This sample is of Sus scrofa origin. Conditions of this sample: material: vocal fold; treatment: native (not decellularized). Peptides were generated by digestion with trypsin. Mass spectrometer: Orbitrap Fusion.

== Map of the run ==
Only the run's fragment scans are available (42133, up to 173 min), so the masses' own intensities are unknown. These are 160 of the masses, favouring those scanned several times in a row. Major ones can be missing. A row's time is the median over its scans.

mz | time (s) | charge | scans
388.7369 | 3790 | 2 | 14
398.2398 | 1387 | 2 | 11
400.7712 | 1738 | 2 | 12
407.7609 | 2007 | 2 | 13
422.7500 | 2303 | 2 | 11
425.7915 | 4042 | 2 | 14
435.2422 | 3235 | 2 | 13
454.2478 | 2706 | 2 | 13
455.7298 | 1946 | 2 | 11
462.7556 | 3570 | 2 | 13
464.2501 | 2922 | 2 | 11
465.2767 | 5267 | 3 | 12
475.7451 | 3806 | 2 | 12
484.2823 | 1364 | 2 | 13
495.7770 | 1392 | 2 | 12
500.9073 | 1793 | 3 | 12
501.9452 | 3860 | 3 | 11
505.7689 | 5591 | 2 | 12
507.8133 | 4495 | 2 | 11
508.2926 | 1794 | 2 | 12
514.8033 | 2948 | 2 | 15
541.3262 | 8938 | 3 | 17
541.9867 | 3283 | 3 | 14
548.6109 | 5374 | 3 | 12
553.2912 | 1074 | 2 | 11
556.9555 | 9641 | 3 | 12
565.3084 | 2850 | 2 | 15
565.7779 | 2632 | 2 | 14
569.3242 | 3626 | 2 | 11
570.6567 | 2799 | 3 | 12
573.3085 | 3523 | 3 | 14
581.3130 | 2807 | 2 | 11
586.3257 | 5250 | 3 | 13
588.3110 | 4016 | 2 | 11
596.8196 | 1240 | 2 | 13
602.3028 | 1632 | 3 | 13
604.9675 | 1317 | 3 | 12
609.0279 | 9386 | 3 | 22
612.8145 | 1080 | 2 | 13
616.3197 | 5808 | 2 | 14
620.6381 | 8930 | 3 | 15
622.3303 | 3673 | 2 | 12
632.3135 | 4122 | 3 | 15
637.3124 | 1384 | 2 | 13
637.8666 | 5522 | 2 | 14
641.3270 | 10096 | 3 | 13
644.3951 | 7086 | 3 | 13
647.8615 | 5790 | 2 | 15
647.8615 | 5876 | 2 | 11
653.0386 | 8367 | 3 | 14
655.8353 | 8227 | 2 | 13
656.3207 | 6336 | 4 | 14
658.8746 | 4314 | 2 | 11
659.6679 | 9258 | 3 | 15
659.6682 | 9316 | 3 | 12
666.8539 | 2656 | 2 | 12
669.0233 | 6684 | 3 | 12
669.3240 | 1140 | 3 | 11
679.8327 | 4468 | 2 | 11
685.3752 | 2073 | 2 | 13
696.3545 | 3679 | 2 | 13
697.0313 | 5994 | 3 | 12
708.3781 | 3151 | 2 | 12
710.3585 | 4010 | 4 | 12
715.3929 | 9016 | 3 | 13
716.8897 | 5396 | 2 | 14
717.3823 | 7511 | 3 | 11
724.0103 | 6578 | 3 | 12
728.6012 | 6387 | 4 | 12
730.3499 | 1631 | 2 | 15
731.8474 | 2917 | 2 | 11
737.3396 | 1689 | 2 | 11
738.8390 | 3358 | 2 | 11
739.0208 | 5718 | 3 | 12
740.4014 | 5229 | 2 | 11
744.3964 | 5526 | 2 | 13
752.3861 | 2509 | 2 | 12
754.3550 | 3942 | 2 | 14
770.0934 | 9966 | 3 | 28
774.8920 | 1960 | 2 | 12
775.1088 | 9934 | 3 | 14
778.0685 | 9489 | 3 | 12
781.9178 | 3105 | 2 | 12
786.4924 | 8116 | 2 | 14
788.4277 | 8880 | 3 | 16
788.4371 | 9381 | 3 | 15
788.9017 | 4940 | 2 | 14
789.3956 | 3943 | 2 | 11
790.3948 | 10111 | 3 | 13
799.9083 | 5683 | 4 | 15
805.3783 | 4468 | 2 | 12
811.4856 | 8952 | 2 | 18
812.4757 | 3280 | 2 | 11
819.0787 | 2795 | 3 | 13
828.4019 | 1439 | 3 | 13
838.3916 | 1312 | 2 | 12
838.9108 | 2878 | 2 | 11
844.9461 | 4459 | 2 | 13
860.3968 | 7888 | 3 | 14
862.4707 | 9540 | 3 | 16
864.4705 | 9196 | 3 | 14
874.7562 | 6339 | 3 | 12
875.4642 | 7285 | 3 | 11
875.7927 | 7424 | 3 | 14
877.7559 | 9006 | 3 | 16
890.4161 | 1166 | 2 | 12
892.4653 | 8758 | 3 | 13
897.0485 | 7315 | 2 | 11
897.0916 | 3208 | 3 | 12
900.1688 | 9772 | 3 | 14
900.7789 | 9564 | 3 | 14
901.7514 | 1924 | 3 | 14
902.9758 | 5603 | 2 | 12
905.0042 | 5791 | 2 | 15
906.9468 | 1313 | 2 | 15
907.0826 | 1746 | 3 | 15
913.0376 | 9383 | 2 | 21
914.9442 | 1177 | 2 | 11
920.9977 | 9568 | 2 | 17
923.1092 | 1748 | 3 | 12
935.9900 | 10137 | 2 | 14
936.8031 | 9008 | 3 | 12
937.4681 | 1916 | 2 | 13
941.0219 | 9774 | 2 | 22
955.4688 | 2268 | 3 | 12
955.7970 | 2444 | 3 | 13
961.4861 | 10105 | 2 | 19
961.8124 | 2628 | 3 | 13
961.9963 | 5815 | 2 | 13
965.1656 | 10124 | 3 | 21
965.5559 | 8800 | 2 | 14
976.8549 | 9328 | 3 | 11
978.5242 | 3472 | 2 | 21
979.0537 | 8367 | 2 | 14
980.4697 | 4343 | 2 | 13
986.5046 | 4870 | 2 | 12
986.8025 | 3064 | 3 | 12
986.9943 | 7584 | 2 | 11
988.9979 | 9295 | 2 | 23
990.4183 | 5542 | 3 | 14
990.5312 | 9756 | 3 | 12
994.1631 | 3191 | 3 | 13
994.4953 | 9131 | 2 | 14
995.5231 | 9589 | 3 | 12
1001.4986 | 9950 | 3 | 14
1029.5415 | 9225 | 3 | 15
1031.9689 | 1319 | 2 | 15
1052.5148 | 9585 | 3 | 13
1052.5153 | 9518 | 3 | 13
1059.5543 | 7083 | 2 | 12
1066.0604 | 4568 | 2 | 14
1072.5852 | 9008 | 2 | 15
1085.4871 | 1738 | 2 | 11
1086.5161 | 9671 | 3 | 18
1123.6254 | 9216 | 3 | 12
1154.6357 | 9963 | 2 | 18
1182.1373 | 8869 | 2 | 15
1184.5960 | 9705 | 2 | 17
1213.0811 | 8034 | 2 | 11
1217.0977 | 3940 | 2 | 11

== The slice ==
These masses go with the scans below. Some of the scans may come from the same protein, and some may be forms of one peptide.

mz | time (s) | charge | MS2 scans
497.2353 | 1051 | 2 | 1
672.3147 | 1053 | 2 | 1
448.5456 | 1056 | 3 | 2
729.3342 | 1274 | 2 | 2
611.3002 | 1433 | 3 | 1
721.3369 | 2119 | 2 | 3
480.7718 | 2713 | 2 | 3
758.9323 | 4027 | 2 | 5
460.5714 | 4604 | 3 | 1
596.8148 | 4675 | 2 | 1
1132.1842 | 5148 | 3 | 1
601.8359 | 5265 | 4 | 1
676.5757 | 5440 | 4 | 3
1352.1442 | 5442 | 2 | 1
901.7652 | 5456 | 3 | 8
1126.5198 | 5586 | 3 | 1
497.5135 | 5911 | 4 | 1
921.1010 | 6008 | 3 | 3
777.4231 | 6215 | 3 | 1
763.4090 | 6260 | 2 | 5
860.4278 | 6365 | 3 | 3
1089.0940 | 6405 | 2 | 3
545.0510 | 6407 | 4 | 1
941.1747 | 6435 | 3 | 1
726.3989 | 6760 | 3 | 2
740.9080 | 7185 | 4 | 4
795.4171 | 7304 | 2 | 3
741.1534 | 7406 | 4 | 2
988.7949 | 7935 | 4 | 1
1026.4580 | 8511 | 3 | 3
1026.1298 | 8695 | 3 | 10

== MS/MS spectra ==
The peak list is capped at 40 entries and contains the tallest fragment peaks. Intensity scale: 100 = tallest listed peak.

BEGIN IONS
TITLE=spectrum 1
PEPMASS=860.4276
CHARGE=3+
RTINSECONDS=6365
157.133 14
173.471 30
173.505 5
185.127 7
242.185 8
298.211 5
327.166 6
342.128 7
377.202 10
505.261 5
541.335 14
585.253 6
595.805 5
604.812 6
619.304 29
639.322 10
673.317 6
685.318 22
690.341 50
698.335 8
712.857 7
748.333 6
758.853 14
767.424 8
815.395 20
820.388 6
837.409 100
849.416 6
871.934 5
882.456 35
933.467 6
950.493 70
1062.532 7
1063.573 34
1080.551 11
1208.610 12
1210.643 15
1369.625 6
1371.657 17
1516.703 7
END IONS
Candidate sequences:
1) AILKDPEDPTQC[Carboxymethyl]FLLFANQTEK, firm
From: cytochrome-b5 reductase (A0A8D0WV32)
Peak labels:
157.133	a2
185.127	b2
242.185	int LK
298.211	b3
327.166	int PTQ
342.128	int DPE
377.202	y3
505.261	y4
541.335	b5
595.805	b11-H2O++
604.812	b11++
619.304	y5
673.317	y6-NH3
685.318	b12++
690.341	y6
748.333	int PTQC[Carboxymethyl]FL
758.853	b13++
767.424	b7
815.395	b14++
820.388	y7-NH3
837.409	y7
849.416	y14++
871.934	b15++
882.456	b8
933.467	y8-NH3
950.493	y8
1062.532	b10-H2O
1063.573	y9
1080.551	b10
1208.610	b11
1210.643	y10
1369.625	b12
1371.657	y11
1516.703	b13

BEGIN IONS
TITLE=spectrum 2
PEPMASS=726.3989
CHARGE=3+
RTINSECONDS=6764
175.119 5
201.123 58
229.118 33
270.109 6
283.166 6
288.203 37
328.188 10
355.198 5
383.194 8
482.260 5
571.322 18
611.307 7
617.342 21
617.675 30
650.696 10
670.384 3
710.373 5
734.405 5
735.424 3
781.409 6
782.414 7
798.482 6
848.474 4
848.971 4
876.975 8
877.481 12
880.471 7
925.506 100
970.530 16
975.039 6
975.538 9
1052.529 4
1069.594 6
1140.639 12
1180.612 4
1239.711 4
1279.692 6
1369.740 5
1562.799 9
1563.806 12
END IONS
Candidate sequences:
1) DIVPGDIVEVAVGDKVPADLR, tentative
2) DIVPGDIVEVAVGDKVPADIR, tentative
These differ only by I and L, which have the same mass.
From: Calcium-transporting ATPase (ATP2A1, A0A8D1AY45)
Peak labels (best match):
175.119	y1
201.123	a2
229.118	b2
270.109	int PGD
288.203	y2
328.188	b3
383.194	int PGDI
482.260	b5
571.322	y5
611.307	int PGDIVE
617.342	y18+++
617.675	y18+++ iso1
670.384	y6
710.373	b7
734.405	y14++
798.482	y7
848.474	y16++
848.971	y16++ iso1
876.975	y17++
877.481	y17++ iso1
925.506	y18++
970.530	y9
975.039	y19++
975.538	y19++ iso1
1069.594	y10
1140.639	y11
1239.711	y12

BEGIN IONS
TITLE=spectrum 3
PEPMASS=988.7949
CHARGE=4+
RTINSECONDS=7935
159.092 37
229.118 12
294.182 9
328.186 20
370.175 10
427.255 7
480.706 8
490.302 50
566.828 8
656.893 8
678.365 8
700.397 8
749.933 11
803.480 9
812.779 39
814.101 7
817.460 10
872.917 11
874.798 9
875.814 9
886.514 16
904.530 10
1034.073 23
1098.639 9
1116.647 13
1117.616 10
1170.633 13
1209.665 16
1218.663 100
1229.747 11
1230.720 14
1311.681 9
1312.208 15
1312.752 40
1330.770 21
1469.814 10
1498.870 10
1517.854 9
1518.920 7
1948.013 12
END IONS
Candidate sequences:
1) VEVVPGHVVTVLTWPGTNPTLSSILLNSHTDVVPVFK, good
From: Aminoacylase-1 (ACY1, P37111)
Peak labels:
159.092	imm. W
229.118	b2
294.182	y2
328.186	b3
370.175	int PGTN
427.255	b4
490.302	y4
656.893	b13-H2O++
678.365	y12++
749.933	b14-H2O++
803.480	y7
812.779	y23+++
817.460	b8
874.798	y24+++
886.514	y8-H2O
904.530	y8
1034.073	y19++
1098.639	b11-H2O
1116.647	b11
1209.665	y23-H2O++
1218.663	y23++
1229.747	b12
1311.681	y24++
1312.752	b13-H2O
1330.770	b13
1498.870	b14-H2O

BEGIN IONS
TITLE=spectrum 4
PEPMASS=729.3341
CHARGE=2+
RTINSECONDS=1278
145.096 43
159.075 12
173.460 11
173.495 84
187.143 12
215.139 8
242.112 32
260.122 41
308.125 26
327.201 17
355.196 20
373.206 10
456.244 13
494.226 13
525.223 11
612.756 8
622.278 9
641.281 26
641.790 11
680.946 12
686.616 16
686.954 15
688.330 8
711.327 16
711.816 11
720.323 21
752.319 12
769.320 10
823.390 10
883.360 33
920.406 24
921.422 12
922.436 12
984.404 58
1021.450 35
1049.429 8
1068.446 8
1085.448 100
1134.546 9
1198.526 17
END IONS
Candidate sequences:
1) TGTLTTNQM[Oxidation]SVC[Carboxymethyl]K, firm
From: Calcium-transporting ATPase (ATP2A1, A0A8D1AY45)
Peak labels:
159.075	b2
187.143	int TL-CO
215.139	int TL
242.112	b3-H2O
260.122	b3
308.125	y2
355.196	b4-H2O
373.206	b4
456.244	b5-H2O
494.226	y4
720.323	parent-H2O++
769.320	y6
883.360	y7
920.406	y8-CH4SO
984.404	y8
1021.450	y9-CH4SO
1085.448	y9
1134.546	y10-CH4SO
1198.526	y10

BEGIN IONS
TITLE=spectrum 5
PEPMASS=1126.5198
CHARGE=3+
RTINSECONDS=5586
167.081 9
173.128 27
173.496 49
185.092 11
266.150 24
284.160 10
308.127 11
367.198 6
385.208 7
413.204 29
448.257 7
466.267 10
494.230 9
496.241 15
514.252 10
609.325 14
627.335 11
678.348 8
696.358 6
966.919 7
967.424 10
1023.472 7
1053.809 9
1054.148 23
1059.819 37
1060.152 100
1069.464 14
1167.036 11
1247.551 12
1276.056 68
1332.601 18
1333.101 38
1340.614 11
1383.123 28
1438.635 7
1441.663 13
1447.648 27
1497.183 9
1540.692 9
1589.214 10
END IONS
Candidate sequences:
1) SLPSVETLGC[Carboxymethyl]TSVIC[Carboxymethyl]SDKTGTLTTNQMSVC[Carboxymethyl]K, firm
From: Calcium-transporting ATPase (ATP2A1, A0A8D1AY45)
Peak labels:
167.081	int PS-H2O
173.128	a2
185.092	int PS
266.150	int PSV-H2O
284.160	int PSV
308.127	y2
367.198	b4-H2O
385.208	b4
413.204	int PSVE
466.267	b5-H2O
494.230	y4
514.252	int PSVET
627.335	int PSVETL
696.358	b7-H2O
966.919	y17++
967.424	y17++ iso1
1023.472	y18++
1059.819	y29+++
1060.152	y29+++ iso1
1069.464	y9
1167.036	y21++
1247.551	y22++
1276.056	y23++
1332.601	y24++
1333.101	y24++ iso1
1340.614	y12
1383.123	y25++
1438.635	y26-H2O++
1441.663	y13
1447.648	y26++
1497.183	y27++
1540.692	y28++
1589.214	y29++

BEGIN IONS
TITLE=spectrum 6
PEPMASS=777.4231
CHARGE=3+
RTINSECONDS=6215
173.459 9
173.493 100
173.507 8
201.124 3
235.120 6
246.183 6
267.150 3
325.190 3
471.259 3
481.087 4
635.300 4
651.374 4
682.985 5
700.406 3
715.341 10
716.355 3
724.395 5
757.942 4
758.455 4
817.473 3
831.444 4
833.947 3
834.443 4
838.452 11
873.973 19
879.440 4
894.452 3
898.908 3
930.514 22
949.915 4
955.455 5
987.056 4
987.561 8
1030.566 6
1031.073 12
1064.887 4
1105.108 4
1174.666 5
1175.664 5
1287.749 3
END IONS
Candidate sequences:
1) AAQSLLAC[Carboxymethyl]GVALGVLRPNYEVK, good
From: Peptidoglycan-recognition protein (A0A4X1W2B2)
Peak labels:
246.183	y2
471.259	b5
757.942	y14++
838.452	y15++
873.973	y16++
930.514	y17++
955.455	b10-NH3
987.056	y18++
987.561	y18++ iso1
1030.566	y19++
1031.073	y19++ iso1
1174.666	y10
1175.664	y10 iso1
1287.749	y11

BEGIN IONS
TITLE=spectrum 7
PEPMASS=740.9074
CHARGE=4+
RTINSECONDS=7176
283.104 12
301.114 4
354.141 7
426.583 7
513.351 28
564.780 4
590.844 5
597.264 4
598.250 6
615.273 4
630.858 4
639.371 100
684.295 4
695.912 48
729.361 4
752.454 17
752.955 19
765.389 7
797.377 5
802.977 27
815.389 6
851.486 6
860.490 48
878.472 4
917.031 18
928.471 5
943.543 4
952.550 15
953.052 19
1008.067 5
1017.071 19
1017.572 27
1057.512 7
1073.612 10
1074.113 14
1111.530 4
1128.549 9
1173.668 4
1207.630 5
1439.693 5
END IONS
Candidate sequences:
1) EGNASGVSLLEALDTILPPTRPTDKPLR, good
From: Eukaryotic translation elongation factor 1 alpha 2 (EEF1A2, A0A8D0T428)
Peak labels:
283.104	b3-H2O
301.114	b3
354.141	b4-H2O
426.583	y11+++
513.351	y4
590.844	y10++
597.264	b7-H2O
598.250	b7-NH3
615.273	b7
630.858	y11-NH3++
639.371	y11++
684.295	b8-H2O
695.912	y12++
752.454	y13++
752.955	y13++ iso1
797.377	b9-H2O
802.977	y14++
815.389	b9
851.486	y15-H2O++
860.490	y15++
917.031	y16++
928.471	b10
943.543	y17-H2O++
952.550	y17++
953.052	y17++ iso1
1008.067	y18-H2O++
1017.071	y18++
1017.572	y18++ iso1
1057.512	b11
1073.612	y19++
1074.113	y19++ iso1
1111.530	b12-NH3
1128.549	b12
1173.668	y21++
1439.693	b15-H2O

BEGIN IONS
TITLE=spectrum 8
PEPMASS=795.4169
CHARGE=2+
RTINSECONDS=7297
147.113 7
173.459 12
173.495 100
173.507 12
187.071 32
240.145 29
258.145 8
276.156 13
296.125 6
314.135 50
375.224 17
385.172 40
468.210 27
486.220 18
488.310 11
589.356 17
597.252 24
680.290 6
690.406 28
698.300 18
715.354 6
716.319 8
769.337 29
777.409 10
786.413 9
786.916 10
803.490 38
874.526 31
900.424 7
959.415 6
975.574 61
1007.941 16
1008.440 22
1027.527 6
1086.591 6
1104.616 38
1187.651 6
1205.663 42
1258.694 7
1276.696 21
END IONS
Candidate sequences:
1) [Formyl]-VGEATETALTTLVEK, good
From: Calcium-transporting ATPase (ATP2A1, A0A8D1AY45)
Peak labels:
147.113	y1
187.071	int GE
258.145	y2-H2O
276.156	y2
296.125	b3-H2O
314.135	b3
375.224	y3
385.172	b4
468.210	b5-H2O
486.220	b5
488.310	y4
589.356	y5
597.252	b6-H2O
690.406	y6
698.300	b7-H2O
769.337	b8-H2O
786.413	parent-H2O++
786.916	parent-H2O++ iso1
803.490	y7
874.526	y8
900.424	b9
975.574	y9
1104.616	y10
1187.651	y11-H2O
1205.663	y11
1258.694	y12-H2O
1276.696	y12

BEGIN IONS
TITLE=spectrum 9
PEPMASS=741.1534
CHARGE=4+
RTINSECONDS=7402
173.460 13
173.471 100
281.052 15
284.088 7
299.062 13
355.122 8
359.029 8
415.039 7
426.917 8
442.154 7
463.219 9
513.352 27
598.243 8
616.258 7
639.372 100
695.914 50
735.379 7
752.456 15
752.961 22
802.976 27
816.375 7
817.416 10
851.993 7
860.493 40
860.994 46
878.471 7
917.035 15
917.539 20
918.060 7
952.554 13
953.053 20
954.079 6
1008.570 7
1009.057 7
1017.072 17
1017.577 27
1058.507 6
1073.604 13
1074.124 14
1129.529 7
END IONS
Against scan 7, this peptide measures about 0.98 Da heavier. Shared peaks include that scan's y11++, y12++, y13++, y14++, y15++, y16++, y17++ and y18++. Shifted by that mass: that scan's b7 to 616.258, b9 to 816.375, b11 to 1058.507.
Candidate sequences:
1) EGN[Deamidated]ASGVSLLEALDTILPPTRPTDKPLR, good
From: Eukaryotic translation elongation factor 1 alpha 2 (EEF1A2, A0A8D0T428)
Peak labels:
284.088	b3-H2O
355.122	b4-H2O
442.154	b5-H2O
513.352	y4
598.243	b7-H2O
616.258	b7
639.372	y11++
695.914	y12++
752.456	y13++
752.961	y13++ iso1
802.976	y14++
816.375	b9
860.493	y15++
860.994	y15++ iso1
917.035	y16++
917.539	y16++ iso1
952.554	y17++
953.053	y17++ iso1
1008.570	y18-NH3++
1017.072	y18++
1017.577	y18++ iso1
1058.507	b11

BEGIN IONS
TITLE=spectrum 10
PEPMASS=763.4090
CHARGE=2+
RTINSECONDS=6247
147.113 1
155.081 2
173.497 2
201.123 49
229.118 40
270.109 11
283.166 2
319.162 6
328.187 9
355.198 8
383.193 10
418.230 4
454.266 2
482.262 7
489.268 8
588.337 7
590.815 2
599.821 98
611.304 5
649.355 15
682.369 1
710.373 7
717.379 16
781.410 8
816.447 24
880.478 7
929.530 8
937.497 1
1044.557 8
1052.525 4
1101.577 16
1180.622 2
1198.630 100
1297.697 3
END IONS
Candidate sequences:
1) DIVPGDIVEVAVGDK, firm
From: Calcium-transporting ATPase (ATP2A1, A0A8D1AY45)
Peak labels:
147.113	y1
155.081	int PG
201.123	a2
229.118	b2
270.109	int PGD
319.162	y3
328.187	b3
383.193	int PGDI
418.230	y4
454.266	a5
482.262	b5
489.268	y5
588.337	y6
590.815	y12-H2O++
599.821	y12++
611.304	int PGDIVE
649.355	y13++
710.373	b7
717.379	y7
816.447	y8
929.530	y9
1044.557	y10
1101.577	y11
1180.622	y12-H2O
1198.630	y12
1297.697	y13

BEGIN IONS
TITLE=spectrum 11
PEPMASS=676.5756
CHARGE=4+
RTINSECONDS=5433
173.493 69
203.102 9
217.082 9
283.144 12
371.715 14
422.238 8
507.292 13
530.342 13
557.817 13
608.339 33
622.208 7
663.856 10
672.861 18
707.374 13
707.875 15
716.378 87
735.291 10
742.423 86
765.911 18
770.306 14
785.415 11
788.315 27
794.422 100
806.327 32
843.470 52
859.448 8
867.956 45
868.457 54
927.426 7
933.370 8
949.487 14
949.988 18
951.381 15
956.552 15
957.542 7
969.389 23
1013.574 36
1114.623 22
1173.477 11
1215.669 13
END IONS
Candidate sequences:
1) TTEEC[Carboxymethyl]LAYFGVSETTGLTPDQVKR, firm
From: Calcium-transporting ATPase (ATP2A1, A0A8D1AY45)
Peak labels:
203.102	b2
217.082	int SE
371.715	y6++
422.238	y7++
507.292	y9++
530.342	y4
557.817	y10++
608.339	y11++
622.208	b5
663.856	y12-H2O++
672.861	y12++
707.374	y13-H2O++
707.875	y13-H2O++ iso1
716.378	y13++
735.291	b6
742.423	y6
765.911	y14++
785.415	y15-H2O++
788.315	b7-H2O
794.422	y15++
806.327	b7
843.470	y7
859.448	y16-NH3++
867.956	y16++
868.457	y16++ iso1
949.487	y17++
949.988	y17++ iso1
951.381	b8-H2O
956.552	y8
969.389	b8
1013.574	y9
1114.623	y10
1173.477	b10
1215.669	y11

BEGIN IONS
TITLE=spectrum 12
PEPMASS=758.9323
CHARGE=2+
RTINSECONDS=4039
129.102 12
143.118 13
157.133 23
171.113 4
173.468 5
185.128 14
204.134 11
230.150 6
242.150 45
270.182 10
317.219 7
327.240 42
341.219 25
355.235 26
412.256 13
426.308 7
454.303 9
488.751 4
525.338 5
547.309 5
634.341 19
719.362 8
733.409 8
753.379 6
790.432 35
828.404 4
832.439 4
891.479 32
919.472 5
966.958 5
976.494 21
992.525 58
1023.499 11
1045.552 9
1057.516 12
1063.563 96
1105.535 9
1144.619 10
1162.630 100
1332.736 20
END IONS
Candidate sequences:
1) AIGIVATTGVSTEIGK, firm
From: Calcium-transporting ATPase (ATP2A1, A0A8D1AY45)
Peak labels:
129.102	y1-H2O
143.118	int IG-CO
157.133	a2
171.113	int IG
185.128	b2
204.134	y2
242.150	b3
270.182	int GIV
317.219	y3
327.240	a4
341.219	int GIVA
355.235	b4
426.308	a5
454.303	b5
525.338	b6
547.309	y5
634.341	y6
733.409	y7
790.432	y8
891.479	y9
992.525	y10
1045.552	y11-H2O
1063.563	y11
1144.619	y12-H2O
1162.630	y12
1332.736	y14

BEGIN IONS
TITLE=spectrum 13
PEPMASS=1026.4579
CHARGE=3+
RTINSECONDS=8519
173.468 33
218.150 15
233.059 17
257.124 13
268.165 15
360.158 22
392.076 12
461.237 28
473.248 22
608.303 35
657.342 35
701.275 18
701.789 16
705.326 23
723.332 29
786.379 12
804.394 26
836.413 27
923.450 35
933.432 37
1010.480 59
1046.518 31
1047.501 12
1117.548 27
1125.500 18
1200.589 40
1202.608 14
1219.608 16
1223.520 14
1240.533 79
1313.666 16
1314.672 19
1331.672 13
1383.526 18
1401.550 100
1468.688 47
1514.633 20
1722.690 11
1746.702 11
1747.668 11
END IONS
Candidate sequences:
1) AGQYDGLVELATIC[Carboxymethyl]ALC[Carboxymethyl]N[Deamidated]DSSLDFNEAK, firm
From: Calcium-transporting ATPase (ATP2A1, A0A8D1AY45)
Peak labels:
218.150	y2
233.059	int C[Carboxymethyl]A
257.124	b3
392.076	int C[Carboxymethyl]N[Deamidated]D
461.237	y4
608.303	y5
701.275	y12++
705.326	b7
723.332	y6
786.379	b8-H2O
804.394	b8
836.413	y7
923.450	y8
933.432	b9
1010.480	y9
1046.518	b10
1117.548	b11
1125.500	y10
1200.589	b12-H2O
1223.520	y11-NH3
1240.533	y11
1313.666	b13-H2O
1314.672	b13-NH3
1331.672	b13
1383.526	y12-H2O
1401.550	y12
1514.633	y13
1746.702	y15

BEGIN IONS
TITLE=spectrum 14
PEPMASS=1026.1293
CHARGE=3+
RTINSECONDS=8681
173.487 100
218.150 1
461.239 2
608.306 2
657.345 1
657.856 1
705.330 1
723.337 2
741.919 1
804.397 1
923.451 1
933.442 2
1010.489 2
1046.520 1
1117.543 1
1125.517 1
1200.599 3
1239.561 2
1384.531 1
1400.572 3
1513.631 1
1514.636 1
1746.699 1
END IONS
Relative to scan 13, this peptide measures about 0.99 Da lighter. The peaks in common include scan 13's b11, y2, y4, y5, y6, y8, y9 and y10. Shifted by that mass: that scan's y11 to 1239.561, y12 to 1400.572, y13 to 1513.631.
Candidate sequences:
1) AGQYDGLVELATIC[Carboxymethyl]ALC[Carboxymethyl]NDSSLDFNEAK, firm
From: Calcium-transporting ATPase (ATP2A1, A0A8D1AY45)
Peak labels:
218.150	y2
461.239	y4
608.306	y5
705.330	b7
723.337	y6
804.397	b8
923.451	y8
933.442	b9
1010.489	y9
1046.520	b10
1117.543	b11
1125.517	y10
1200.599	b12-H2O
1239.561	y11
1400.572	y12
1513.631	y13
1514.636	y13 iso1

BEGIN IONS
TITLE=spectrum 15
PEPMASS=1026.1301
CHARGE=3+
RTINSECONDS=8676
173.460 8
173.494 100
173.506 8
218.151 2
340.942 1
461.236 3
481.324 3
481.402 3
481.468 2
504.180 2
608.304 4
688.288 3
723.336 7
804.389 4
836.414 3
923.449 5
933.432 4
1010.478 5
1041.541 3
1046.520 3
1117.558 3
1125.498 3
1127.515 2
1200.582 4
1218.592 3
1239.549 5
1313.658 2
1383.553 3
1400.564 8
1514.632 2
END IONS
Same precursor as scan 14 and at about the same time. Recurring here: that scan's y4, y5, y6, y8, y9, y10, y11 and y12.
Candidate sequences:
1) AGQYDGLVELATIC[Carboxymethyl]ALC[Carboxymethyl]NDSSLDFNEAK, firm
From: Calcium-transporting ATPase (ATP2A1, A0A8D1AY45)
Peak labels:
218.151	y2
461.236	y4
608.304	y5
688.288	b7-NH3
723.336	y6
804.389	b8
836.414	y7
923.449	y8
933.432	b9
1010.478	y9
1046.520	b10
1117.558	b11
1125.498	y10
1200.582	b12-H2O
1218.592	b12
1239.549	y11
1400.564	y12

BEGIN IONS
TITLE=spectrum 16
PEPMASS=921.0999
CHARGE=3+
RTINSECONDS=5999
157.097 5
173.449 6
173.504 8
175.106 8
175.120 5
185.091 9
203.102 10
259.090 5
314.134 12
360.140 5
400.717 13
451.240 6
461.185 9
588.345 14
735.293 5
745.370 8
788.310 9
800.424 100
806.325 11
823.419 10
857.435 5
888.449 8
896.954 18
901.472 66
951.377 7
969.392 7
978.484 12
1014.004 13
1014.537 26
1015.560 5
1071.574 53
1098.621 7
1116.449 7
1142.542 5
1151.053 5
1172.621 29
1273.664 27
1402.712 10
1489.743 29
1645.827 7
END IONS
Relative to scan 11, the neutral mass is about 58.00 Da heavier. Recurring here: scan 11's b2, b6, b7 and b8. Shifted by that mass, divided by the ion's charge: that scan's y4 to 588.345, y6 to 800.424, y6++ to 400.717, y7 to 901.472, y7++ to 451.240.
Candidate sequences:
1) TTEEC[Carboxymethyl]LAYFGVSETTGLTPDQVK[Carboxymethyl]R, fair
From: Calcium-transporting ATPase (ATP2A1, A0A8D1AY45), if the peptide is right
Peak labels:
157.097	int GV
175.106	a2
175.120	y1
185.091	b2-H2O
203.102	b2
259.090	int EE
314.134	b3-H2O
360.140	int TEE
400.717	y6++
451.240	y7++
461.185	b4
588.345	y4
735.293	b6
745.370	y13++
788.310	b7-H2O
800.424	y6
806.325	b7
823.419	y15++
888.449	y16-NH3++
896.954	y16++
901.472	y7
951.377	b8-H2O
969.392	b8
978.484	y17++
1014.004	y18++
1071.574	y9
1116.449	b9
1142.542	y20-NH3++
1151.053	y20++
1172.621	y10
1273.664	y11
1402.712	y12
1489.743	y13
1645.827	y15

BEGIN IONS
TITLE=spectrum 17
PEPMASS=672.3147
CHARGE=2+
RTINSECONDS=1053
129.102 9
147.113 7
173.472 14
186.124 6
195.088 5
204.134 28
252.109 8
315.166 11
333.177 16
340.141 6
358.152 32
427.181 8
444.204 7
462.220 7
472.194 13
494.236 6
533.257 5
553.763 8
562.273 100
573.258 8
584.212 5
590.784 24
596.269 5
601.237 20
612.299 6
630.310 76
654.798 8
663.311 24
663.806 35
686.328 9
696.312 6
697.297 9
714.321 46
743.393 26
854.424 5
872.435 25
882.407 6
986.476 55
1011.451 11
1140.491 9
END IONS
Candidate sequences:
1) YGHNELPAEEGK, firm
From: Calcium-transporting ATPase (ATP2A1, A0A8D1AY45)
Peak labels:
129.102	y1-H2O
147.113	y1
186.124	y2-H2O
195.088	int GH
204.134	y2
252.109	int HN
315.166	y3-H2O
333.177	y3
340.141	b3-H2O
358.152	b3
427.181	int PAEE
462.220	y4
472.194	b4
494.236	int HNEL
533.257	y5
553.763	y10-NH3++
562.273	y10++
584.212	b5-NH3
590.784	y11++
601.237	b5
612.299	y6-H2O
630.310	y6
663.311	parent-H2O++
663.806	parent-NH3++
686.328	a6
696.312	b6-H2O
697.297	b6-NH3
714.321	b6
743.393	y7
854.424	y8-H2O
872.435	y8
882.407	b8
986.476	y9
1011.451	b9
1140.491	b10

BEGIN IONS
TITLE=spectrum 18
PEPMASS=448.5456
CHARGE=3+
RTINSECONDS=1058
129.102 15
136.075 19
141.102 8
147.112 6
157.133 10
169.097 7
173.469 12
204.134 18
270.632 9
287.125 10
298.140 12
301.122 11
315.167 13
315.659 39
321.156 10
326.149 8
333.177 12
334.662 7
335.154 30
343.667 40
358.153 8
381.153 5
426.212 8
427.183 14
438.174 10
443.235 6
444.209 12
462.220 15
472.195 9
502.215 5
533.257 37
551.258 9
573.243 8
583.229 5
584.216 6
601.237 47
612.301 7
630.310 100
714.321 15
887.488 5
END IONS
The same neutral mass as scan 17, at another charge and at about the same time. Recurring here: that scan's b5, b6, y1, y2, y3, y4, y5 and y6.
Candidate sequences:
1) YGHNELPAEEGK, firm
From: Calcium-transporting ATPase (ATP2A1, A0A8D1AY45)
Peak labels:
129.102	y1-H2O
136.075	imm. Y
141.102	int PA-CO
147.112	y1
169.097	int PA
204.134	y2
298.140	int PAE
301.122	b5++
315.167	y3-H2O
315.659	y6++
333.177	y3
358.153	b3
381.153	int HNE
427.183	int PAEE
438.174	int GHNE
444.209	y4-H2O
462.220	y4
472.195	b4
533.257	y5
573.243	a5
583.229	b5-H2O
584.216	b5-NH3
601.237	b5
612.301	y6-H2O
630.310	y6
714.321	b6

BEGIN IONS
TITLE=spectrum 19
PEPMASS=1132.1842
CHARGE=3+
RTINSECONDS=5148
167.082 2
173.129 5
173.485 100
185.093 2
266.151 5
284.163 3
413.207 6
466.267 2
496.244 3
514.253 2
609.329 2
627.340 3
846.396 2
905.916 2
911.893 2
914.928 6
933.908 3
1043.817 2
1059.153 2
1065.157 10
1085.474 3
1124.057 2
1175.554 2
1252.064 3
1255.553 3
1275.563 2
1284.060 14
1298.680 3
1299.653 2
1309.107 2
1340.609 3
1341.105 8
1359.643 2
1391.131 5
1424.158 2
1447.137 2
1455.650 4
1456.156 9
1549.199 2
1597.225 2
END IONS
Candidate sequences:
1) SLPSVETLGC[Carboxymethyl]TSVIC[Carboxymethyl]SDKTGTLTTNQM[Oxidation]SVC[Carboxymethyl]K at M+1, tentative
From: Calcium-transporting ATPase (ATP2A1, A0A8D1AY45), if the peptide is right
Peak labels:
173.129	a2
466.267	b5-H2O
1065.157	y29+++
1085.474	y9
1252.064	y23-CH4SO++
1255.553	y22++
1275.563	y23-NH3++
1284.060	y23++
1340.609	y24++
1341.105	y24++ iso1
1391.131	y25++
1447.137	y26-NH3++
1455.650	y26++
1456.156	y26++ iso1
1597.225	y29++

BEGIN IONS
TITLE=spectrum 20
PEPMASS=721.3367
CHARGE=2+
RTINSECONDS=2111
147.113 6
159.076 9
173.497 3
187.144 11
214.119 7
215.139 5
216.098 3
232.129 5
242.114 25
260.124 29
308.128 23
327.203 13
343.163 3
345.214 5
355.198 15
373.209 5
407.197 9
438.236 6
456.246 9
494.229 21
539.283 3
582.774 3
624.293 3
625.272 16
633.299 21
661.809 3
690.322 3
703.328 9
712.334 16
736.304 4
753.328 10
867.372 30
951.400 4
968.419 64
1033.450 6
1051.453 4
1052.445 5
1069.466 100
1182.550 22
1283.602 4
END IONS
Against scan 4, the neutral mass is about 15.99 Da lighter. The peaks in common include that scan's b2, b3, b4, y2 and y4. Shifted by that mass: scan 4's y6 to 753.328, y7 to 867.372, y8 to 968.419, y9 to 1069.466, y10 to 1182.550.
Candidate sequences:
1) TGTLTTNQMSVC[Carboxymethyl]K, firm
From: Calcium-transporting ATPase (ATP2A1, A0A8D1AY45)
Peak labels:
147.113	y1
159.076	b2
187.144	int TL-CO
215.139	int TL
216.098	int TN
232.129	a3
242.114	b3-H2O
260.124	b3
308.128	y2
345.214	a4
355.198	b4-H2O
373.209	b4
407.197	y3
456.246	b5-H2O
494.229	y4
582.774	y10-H2O++
625.272	y5
633.299	y11-H2O++
661.809	y12-H2O++
712.334	parent-H2O++
736.304	y6-NH3
753.328	y6
867.372	y7
951.400	y8-NH3
968.419	y8
1051.453	y9-H2O
1052.445	y9-NH3
1069.466	y9
1182.550	y10
1283.602	y11

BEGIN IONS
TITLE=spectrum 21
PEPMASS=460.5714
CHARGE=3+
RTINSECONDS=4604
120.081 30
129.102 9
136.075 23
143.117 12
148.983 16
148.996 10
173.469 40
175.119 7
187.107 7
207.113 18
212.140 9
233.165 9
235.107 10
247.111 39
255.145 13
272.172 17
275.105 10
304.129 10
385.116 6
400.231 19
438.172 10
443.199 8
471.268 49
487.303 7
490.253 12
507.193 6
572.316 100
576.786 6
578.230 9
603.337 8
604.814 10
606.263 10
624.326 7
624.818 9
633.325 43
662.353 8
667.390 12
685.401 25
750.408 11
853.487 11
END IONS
Candidate sequences:
1) C[Carboxymethyl]LYASVLTAQPR, firm
From: Elongation factor 2 (A0A8D1M3L4)
Peak labels:
136.075	imm. Y
175.119	y1
187.107	int SV
207.113	int YA-CO
235.107	int YA
247.111	a2
255.145	y2-NH3
272.172	y2
275.105	b2
400.231	y3
438.172	b3
471.268	y4
572.316	y5
578.230	b5-H2O
667.390	y6-H2O
685.401	y6
853.487	y8-H2O

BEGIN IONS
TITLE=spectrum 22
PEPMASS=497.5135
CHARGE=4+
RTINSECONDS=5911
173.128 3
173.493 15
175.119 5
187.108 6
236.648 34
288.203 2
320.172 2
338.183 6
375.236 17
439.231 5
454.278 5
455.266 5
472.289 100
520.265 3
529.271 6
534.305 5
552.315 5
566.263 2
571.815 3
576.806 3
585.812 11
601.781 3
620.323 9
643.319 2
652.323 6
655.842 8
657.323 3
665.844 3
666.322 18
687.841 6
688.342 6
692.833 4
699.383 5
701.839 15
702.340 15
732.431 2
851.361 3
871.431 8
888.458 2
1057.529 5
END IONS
Candidate sequences: not identified

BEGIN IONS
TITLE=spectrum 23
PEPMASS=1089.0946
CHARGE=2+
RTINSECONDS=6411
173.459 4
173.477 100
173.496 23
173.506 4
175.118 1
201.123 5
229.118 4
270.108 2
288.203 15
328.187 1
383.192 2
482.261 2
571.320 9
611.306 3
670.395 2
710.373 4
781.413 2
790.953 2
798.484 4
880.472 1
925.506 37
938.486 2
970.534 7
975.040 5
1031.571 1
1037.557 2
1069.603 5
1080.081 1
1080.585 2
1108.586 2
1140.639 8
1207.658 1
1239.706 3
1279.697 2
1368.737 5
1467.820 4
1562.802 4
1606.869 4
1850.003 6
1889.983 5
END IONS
Candidate sequences:
1) DIVPGDIVEVAVGDKVPADLR, tentative
2) DIVPGDIVEVAVGDKVPADIR, tentative
These differ only by I and L, which have the same mass.
From: Calcium-transporting ATPase (ATP2A1, A0A8D1AY45)
Peak labels (best match):
175.118	y1
201.123	a2
229.118	b2
270.108	int PGD
288.203	y2
328.187	b3
383.192	int PGDI
482.261	b5
571.320	y5
611.306	int PGDIVE
670.395	y6
710.373	b7
790.953	y15++
798.484	y7
925.506	y18++
938.486	b9
970.534	y9
975.040	y19++
1031.571	y20++
1037.557	b10
1069.603	y10
1080.081	parent-H2O++
1080.585	parent-NH3++
1108.586	b11
1140.639	y11
1207.658	b12
1239.706	y12
1368.737	y13
1467.820	y14
1606.869	b16
1850.003	y18
1889.983	b19

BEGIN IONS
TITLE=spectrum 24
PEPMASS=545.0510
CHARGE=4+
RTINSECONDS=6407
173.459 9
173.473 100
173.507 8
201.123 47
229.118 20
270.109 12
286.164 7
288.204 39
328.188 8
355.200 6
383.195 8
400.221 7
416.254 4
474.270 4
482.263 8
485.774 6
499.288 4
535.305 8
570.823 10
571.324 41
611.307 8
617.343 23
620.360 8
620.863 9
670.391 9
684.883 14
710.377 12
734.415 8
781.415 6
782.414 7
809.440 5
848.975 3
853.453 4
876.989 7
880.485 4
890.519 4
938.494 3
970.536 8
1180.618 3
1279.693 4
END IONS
Candidate sequences:
1) DIVPGDIVEVAVGDKVPADLR, tentative
2) DIVPGDIVEVAVGDKVPADIR, tentative
These differ only by I and L, which have the same mass.
From: Calcium-transporting ATPase (ATP2A1, A0A8D1AY45)
Peak labels (best match):
201.123	a2
229.118	b2
270.109	int PGD
286.164	y5++
288.204	y2
328.188	b3
383.195	int PGDI
400.221	int VGDK
474.270	y4
482.263	b5
485.774	y9++
535.305	y10++
570.823	y11++
571.324	y5
611.307	int PGDIVE
617.343	y18+++
620.360	y12++
620.863	y12++ iso1
670.391	y6
684.883	y13++
710.377	b7
734.415	y14++
809.440	b8
876.989	y17++
938.494	b9
970.536	y9

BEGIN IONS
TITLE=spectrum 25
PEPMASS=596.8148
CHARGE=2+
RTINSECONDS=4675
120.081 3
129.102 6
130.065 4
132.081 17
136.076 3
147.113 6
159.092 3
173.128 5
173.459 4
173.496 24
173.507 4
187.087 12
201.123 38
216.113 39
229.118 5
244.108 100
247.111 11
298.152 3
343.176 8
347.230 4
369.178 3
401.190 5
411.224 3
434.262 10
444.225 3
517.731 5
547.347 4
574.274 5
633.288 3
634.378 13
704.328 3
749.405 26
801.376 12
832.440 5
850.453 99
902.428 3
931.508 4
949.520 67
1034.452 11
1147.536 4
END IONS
Candidate sequences:
1) GWVTDSISSLK, firm
From: Apolipoprotein C-III (APOC3, P27917)
Peak labels:
129.102	y1-H2O
147.113	y1
159.092	imm. W
173.128	int VT-CO
201.123	int VT
216.113	a2
244.108	b2
343.176	b3
347.230	y3
434.262	y4
444.225	b4
547.347	y5
634.378	y6
749.405	y7
832.440	y8-H2O
850.453	y8
931.508	y9-H2O
949.520	y9

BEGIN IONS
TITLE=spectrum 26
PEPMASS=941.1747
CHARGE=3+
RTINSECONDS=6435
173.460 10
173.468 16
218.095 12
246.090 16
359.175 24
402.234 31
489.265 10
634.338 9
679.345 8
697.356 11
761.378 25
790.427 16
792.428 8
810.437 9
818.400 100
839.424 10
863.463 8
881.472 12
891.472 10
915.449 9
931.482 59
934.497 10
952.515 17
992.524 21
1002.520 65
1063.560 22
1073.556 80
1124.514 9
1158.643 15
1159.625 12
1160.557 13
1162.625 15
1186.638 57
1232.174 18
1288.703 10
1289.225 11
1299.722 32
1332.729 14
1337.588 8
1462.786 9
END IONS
Relative to scan 12, the neutral mass is about 1304.65 Da heavier. The peaks in common include scan 12's y6, y8, y9, y10, y11, y12 and y14.
Candidate sequences:
1) NMLFSGTNIAAGKAIGIVATTGVSTEIGK, good
From: Calcium-transporting ATPase (ATP2A1, A0A8D1AY45)
Peak labels:
218.095	a2
246.090	b2
359.175	b3
634.338	y6
790.427	y8
891.472	y9
992.524	y10
1063.560	y11
1158.643	y25++
1162.625	y12
1232.174	y26++
1288.703	y27++
1332.729	y14
Looks chimeric with: YVASYLLAALGGNTSPSAK (2+), giving y4 402.234, y5 489.265, b6 697.356, y8 761.378, b7 810.437, y9 818.400, b8 881.472, y10 931.482, b9 952.515, y11 1002.520, y12 1073.556, y13 1186.638, y14 1299.722, y15 1462.786

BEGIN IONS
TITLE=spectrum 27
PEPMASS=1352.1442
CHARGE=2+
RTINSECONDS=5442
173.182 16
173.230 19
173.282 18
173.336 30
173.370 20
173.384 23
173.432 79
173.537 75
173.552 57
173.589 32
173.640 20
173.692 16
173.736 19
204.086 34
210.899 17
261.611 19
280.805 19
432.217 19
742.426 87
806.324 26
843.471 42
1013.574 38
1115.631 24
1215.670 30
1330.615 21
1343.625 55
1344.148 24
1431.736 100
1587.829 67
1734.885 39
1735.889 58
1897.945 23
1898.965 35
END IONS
Same neutral mass as scan 11, in a different charge state and at about the same time. Recurring here: scan 11's b7, y6, y7, y9 and y11.
Candidate sequences:
1) TTEEC[Carboxymethyl]LAYFGVSETTGLTPDQVKR, good
From: Calcium-transporting ATPase (ATP2A1, A0A8D1AY45)
Peak labels:
742.426	y6
806.324	b7
843.471	y7
1013.574	y9
1215.670	y11
1343.625	parent-NH3++
1431.736	y13
1587.829	y15
1734.885	y16
1735.889	y16 iso1
1897.945	y17

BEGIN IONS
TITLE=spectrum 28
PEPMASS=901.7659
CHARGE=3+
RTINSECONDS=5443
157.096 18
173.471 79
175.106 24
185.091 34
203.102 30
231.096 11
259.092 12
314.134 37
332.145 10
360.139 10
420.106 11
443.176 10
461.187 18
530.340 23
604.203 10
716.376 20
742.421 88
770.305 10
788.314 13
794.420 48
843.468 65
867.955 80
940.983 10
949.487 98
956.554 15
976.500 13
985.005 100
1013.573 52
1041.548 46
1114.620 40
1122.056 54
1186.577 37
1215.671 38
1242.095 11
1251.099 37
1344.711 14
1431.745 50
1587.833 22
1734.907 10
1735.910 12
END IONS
The same neutral mass as scan 27, in a different charge state and at about the same time. Shared peaks include scan 27's y6, y7, y9, y11, y13, y15 and y16.
Candidate sequences:
1) TTEEC[Carboxymethyl]LAYFGVSETTGLTPDQVKR, firm
From: Calcium-transporting ATPase (ATP2A1, A0A8D1AY45)
Peak labels:
157.096	int GV
175.106	a2
185.091	b2-H2O
203.102	b2
231.096	int TE
259.092	int EE
314.134	b3-H2O
332.145	b3
360.139	int TEE
420.106	int EEC[Carboxymethyl]
443.176	b4-H2O
461.187	b4
530.340	y4
716.376	y13++
742.421	y6
788.314	b7-H2O
794.420	y15++
843.468	y7
867.955	y16++
949.487	y17++
956.554	y8
976.500	y18-NH3++
985.005	y18++
1013.573	y9
1041.548	y19++
1114.620	y10
1122.056	y20++
1186.577	y21++
1215.671	y11
1242.095	y22-H2O++
1251.099	y22++
1344.711	y12
1431.745	y13
1587.833	y15
1734.907	y16
1735.910	y16 iso1

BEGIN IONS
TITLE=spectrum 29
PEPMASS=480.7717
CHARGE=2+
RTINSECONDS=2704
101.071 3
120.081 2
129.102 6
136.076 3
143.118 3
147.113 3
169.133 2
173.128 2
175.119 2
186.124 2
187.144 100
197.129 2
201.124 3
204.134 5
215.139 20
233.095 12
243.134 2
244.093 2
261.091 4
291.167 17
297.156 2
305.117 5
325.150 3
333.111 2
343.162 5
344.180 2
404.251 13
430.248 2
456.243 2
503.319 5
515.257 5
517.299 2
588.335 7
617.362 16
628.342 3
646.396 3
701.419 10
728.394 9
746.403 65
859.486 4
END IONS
Candidate sequences:
1) TLENVLSGK, firm
From: NADH dehydrogenase [ubiquinone] 1 alpha subcomplex subunit 2 (A0A4X1SGR8)
Peak labels:
129.102	y1-H2O
147.113	y1
173.128	int LS-CO
186.124	y2-H2O
187.144	a2
197.129	b2-H2O
201.124	int LS
204.134	y2
215.139	b2
243.134	int LE
244.093	int EN
291.167	y3
325.150	int ENV-H2O
343.162	int ENV
344.180	b3
404.251	y4
430.248	y8++
456.243	int LENV
503.319	y5
617.362	y6
728.394	y7-H2O
746.403	y7
859.486	y8

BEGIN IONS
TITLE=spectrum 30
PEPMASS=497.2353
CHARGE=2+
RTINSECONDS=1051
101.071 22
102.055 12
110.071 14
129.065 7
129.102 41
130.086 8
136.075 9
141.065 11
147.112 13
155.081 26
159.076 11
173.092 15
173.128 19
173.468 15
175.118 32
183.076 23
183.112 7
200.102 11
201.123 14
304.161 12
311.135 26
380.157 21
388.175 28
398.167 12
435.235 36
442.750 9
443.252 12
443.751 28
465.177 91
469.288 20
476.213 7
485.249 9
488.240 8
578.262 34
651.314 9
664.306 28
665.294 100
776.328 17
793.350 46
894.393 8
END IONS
Candidate sequences:
1) VTEGGDPYR, firm
From: Neutral alpha-glucosidase AB (GANAB, P79403)
Peak labels:
102.055	imm. E
136.075	imm. Y
173.128	a2
175.118	y1
183.112	b2-H2O
201.123	b2
388.175	y7-H2O++
435.235	y3
664.306	y6
776.328	y7-NH3
793.350	y7
894.393	y8

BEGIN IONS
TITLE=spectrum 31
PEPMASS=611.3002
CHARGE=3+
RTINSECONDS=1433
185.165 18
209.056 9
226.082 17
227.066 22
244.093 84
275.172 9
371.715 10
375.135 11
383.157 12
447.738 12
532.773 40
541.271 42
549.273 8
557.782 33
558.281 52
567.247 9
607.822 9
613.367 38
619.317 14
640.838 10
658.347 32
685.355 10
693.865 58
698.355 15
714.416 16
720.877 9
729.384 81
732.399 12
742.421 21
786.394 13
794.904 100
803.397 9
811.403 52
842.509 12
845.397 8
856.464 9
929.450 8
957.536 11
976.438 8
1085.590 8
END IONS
Candidate sequences:
1) DQMAATEQDKTPLQQK, firm
From: Calcium-transporting ATPase (ATP2A1, A0A8D1AY45)
Peak labels:
226.082	b2-H2O
227.066	b2-NH3
244.093	b2
275.172	y2
375.135	b3
607.822	y10++
613.367	y5
658.347	y11++
685.355	y12-NH3++
693.865	y12++
714.416	y6
720.877	y13-NH3++
729.384	y13++
786.394	y14-NH3++
794.904	y14++
842.509	y7
957.536	y8
1085.590	y9

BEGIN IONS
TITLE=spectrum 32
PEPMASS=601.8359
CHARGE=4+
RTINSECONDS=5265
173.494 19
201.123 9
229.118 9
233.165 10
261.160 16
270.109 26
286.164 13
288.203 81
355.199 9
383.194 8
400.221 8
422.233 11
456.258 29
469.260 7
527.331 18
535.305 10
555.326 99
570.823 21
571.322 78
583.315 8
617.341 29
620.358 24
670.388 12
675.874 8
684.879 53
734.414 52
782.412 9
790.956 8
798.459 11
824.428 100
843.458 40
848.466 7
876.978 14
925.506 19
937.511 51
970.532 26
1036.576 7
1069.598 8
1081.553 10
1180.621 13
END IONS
Candidate sequences:
1) ARDIVPGDIVEVAVGDKVPADLR, tentative
2) ARDIVPGDIVEVAVGDKVPADIR, tentative
These differ only by I and L, which have the same mass.
From: Calcium-transporting ATPase (ATP2A1, A0A8D1AY45)
Peak labels (best match):
201.123	int DI-CO
229.118	int DI
270.109	int PGD
286.164	y5++
288.203	y2
383.194	int PGDI
400.221	int VGDK
456.258	b4
469.260	b9++
527.331	a5
535.305	y10++
555.326	b5
570.823	y11++
571.322	y5
583.315	b11++
617.341	y18+++
620.358	y12++
670.388	y6
675.874	y13-H2O++
684.879	y13++
734.414	y14++
790.956	y15++
824.428	b8
848.466	y16++
876.978	y17++
925.506	y18++
937.511	b9
970.532	y9
1036.576	b10
1069.598	y10

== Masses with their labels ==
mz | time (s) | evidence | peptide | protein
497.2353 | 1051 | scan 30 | VTEGGDPYR | GANAB
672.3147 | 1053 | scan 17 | YGHNELPAEEGK | ATP2A1
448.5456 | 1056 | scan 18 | YGHNELPAEEGK | ATP2A1
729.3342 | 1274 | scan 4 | TGTLTTNQM[Oxidation]SVC[Carboxymethyl]K | ATP2A1
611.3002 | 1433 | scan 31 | DQMAATEQDKTPLQQK | ATP2A1
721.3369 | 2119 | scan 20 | TGTLTTNQMSVC[Carboxymethyl]K | ATP2A1
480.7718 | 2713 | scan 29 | TLENVLSGK | NADH dehydrogenase [ubiquinone] 1 alpha subcomplex subunit 2 (A0A4X1SGR8)
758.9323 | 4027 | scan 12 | AIGIVATTGVSTEIGK | ATP2A1
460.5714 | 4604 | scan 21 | C[Carboxymethyl]LYASVLTAQPR | Elongation factor 2 (A0A8D1M3L4)
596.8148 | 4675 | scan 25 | GWVTDSISSLK | APOC3
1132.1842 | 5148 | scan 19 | SLPSVETLGC[Carboxymethyl]TSVIC[Carboxymethyl]SDKTGTLTTNQM[Oxidation]SVC[Carboxymethyl]K at M+1 (uncertain) | ATP2A1, if the peptide is right
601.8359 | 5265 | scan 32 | ARDIVPGDIVEVAVGDKVPADLR (I or L uncertain) | ATP2A1
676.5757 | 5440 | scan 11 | TTEEC[Carboxymethyl]LAYFGVSETTGLTPDQVKR | ATP2A1
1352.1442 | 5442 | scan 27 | TTEEC[Carboxymethyl]LAYFGVSETTGLTPDQVKR | ATP2A1
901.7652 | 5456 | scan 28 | TTEEC[Carboxymethyl]LAYFGVSETTGLTPDQVKR | ATP2A1
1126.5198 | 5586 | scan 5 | SLPSVETLGC[Carboxymethyl]TSVIC[Carboxymethyl]SDKTGTLTTNQMSVC[Carboxymethyl]K | ATP2A1
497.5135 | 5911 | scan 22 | unlabelled | -
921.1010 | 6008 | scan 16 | TTEEC[Carboxymethyl]LAYFGVSETTGLTPDQVK[Carboxymethyl]R (uncertain) | ATP2A1, if the peptide is right
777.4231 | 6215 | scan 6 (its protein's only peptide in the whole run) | AAQSLLAC[Carboxymethyl]GVALGVLRPNYEVK | Peptidoglycan-recognition protein (A0A4X1W2B2) (rests on one peptide)
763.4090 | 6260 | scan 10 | DIVPGDIVEVAVGDK | ATP2A1
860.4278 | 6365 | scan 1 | AILKDPEDPTQC[Carboxymethyl]FLLFANQTEK | cytochrome-b5 reductase (A0A8D0WV32)
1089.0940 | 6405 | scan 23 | DIVPGDIVEVAVGDKVPADLR (I or L uncertain) | ATP2A1
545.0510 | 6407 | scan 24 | DIVPGDIVEVAVGDKVPADLR (I or L uncertain) | ATP2A1
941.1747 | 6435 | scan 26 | NMLFSGTNIAAGKAIGIVATTGVSTEIGK | ATP2A1
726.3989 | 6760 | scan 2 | DIVPGDIVEVAVGDKVPADLR (I or L uncertain) | ATP2A1
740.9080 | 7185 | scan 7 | EGNASGVSLLEALDTILPPTRPTDKPLR | EEF1A2
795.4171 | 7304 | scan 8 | [Formyl]-VGEATETALTTLVEK | ATP2A1
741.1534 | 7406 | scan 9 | EGN[Deamidated]ASGVSLLEALDTILPPTRPTDKPLR | EEF1A2
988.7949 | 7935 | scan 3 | VEVVPGHVVTVLTWPGTNPTLSSILLNSHTDVVPVFK | ACY1
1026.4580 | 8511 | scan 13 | AGQYDGLVELATIC[Carboxymethyl]ALC[Carboxymethyl]N[Deamidated]DSSLDFNEAK | ATP2A1
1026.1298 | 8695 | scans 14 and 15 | AGQYDGLVELATIC[Carboxymethyl]ALC[Carboxymethyl]NDSSLDFNEAK | ATP2A1

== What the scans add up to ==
- Scans 2, 4, 5, 8, 10, 11, 12, 13, 14, 15, 17, 18, 20, 23, 24, 26, 27, 28, 31 and 32: 12 peptides of Calcium-transporting ATPase (ATP2A1, A0A8D1AY45). These scans cover residues 8-31, 36-47, 142-164, 206-234, 237-252, 335-365, 404-431 and 437-451 of its 1078 residues. Scans 16 and 19 may belong here too.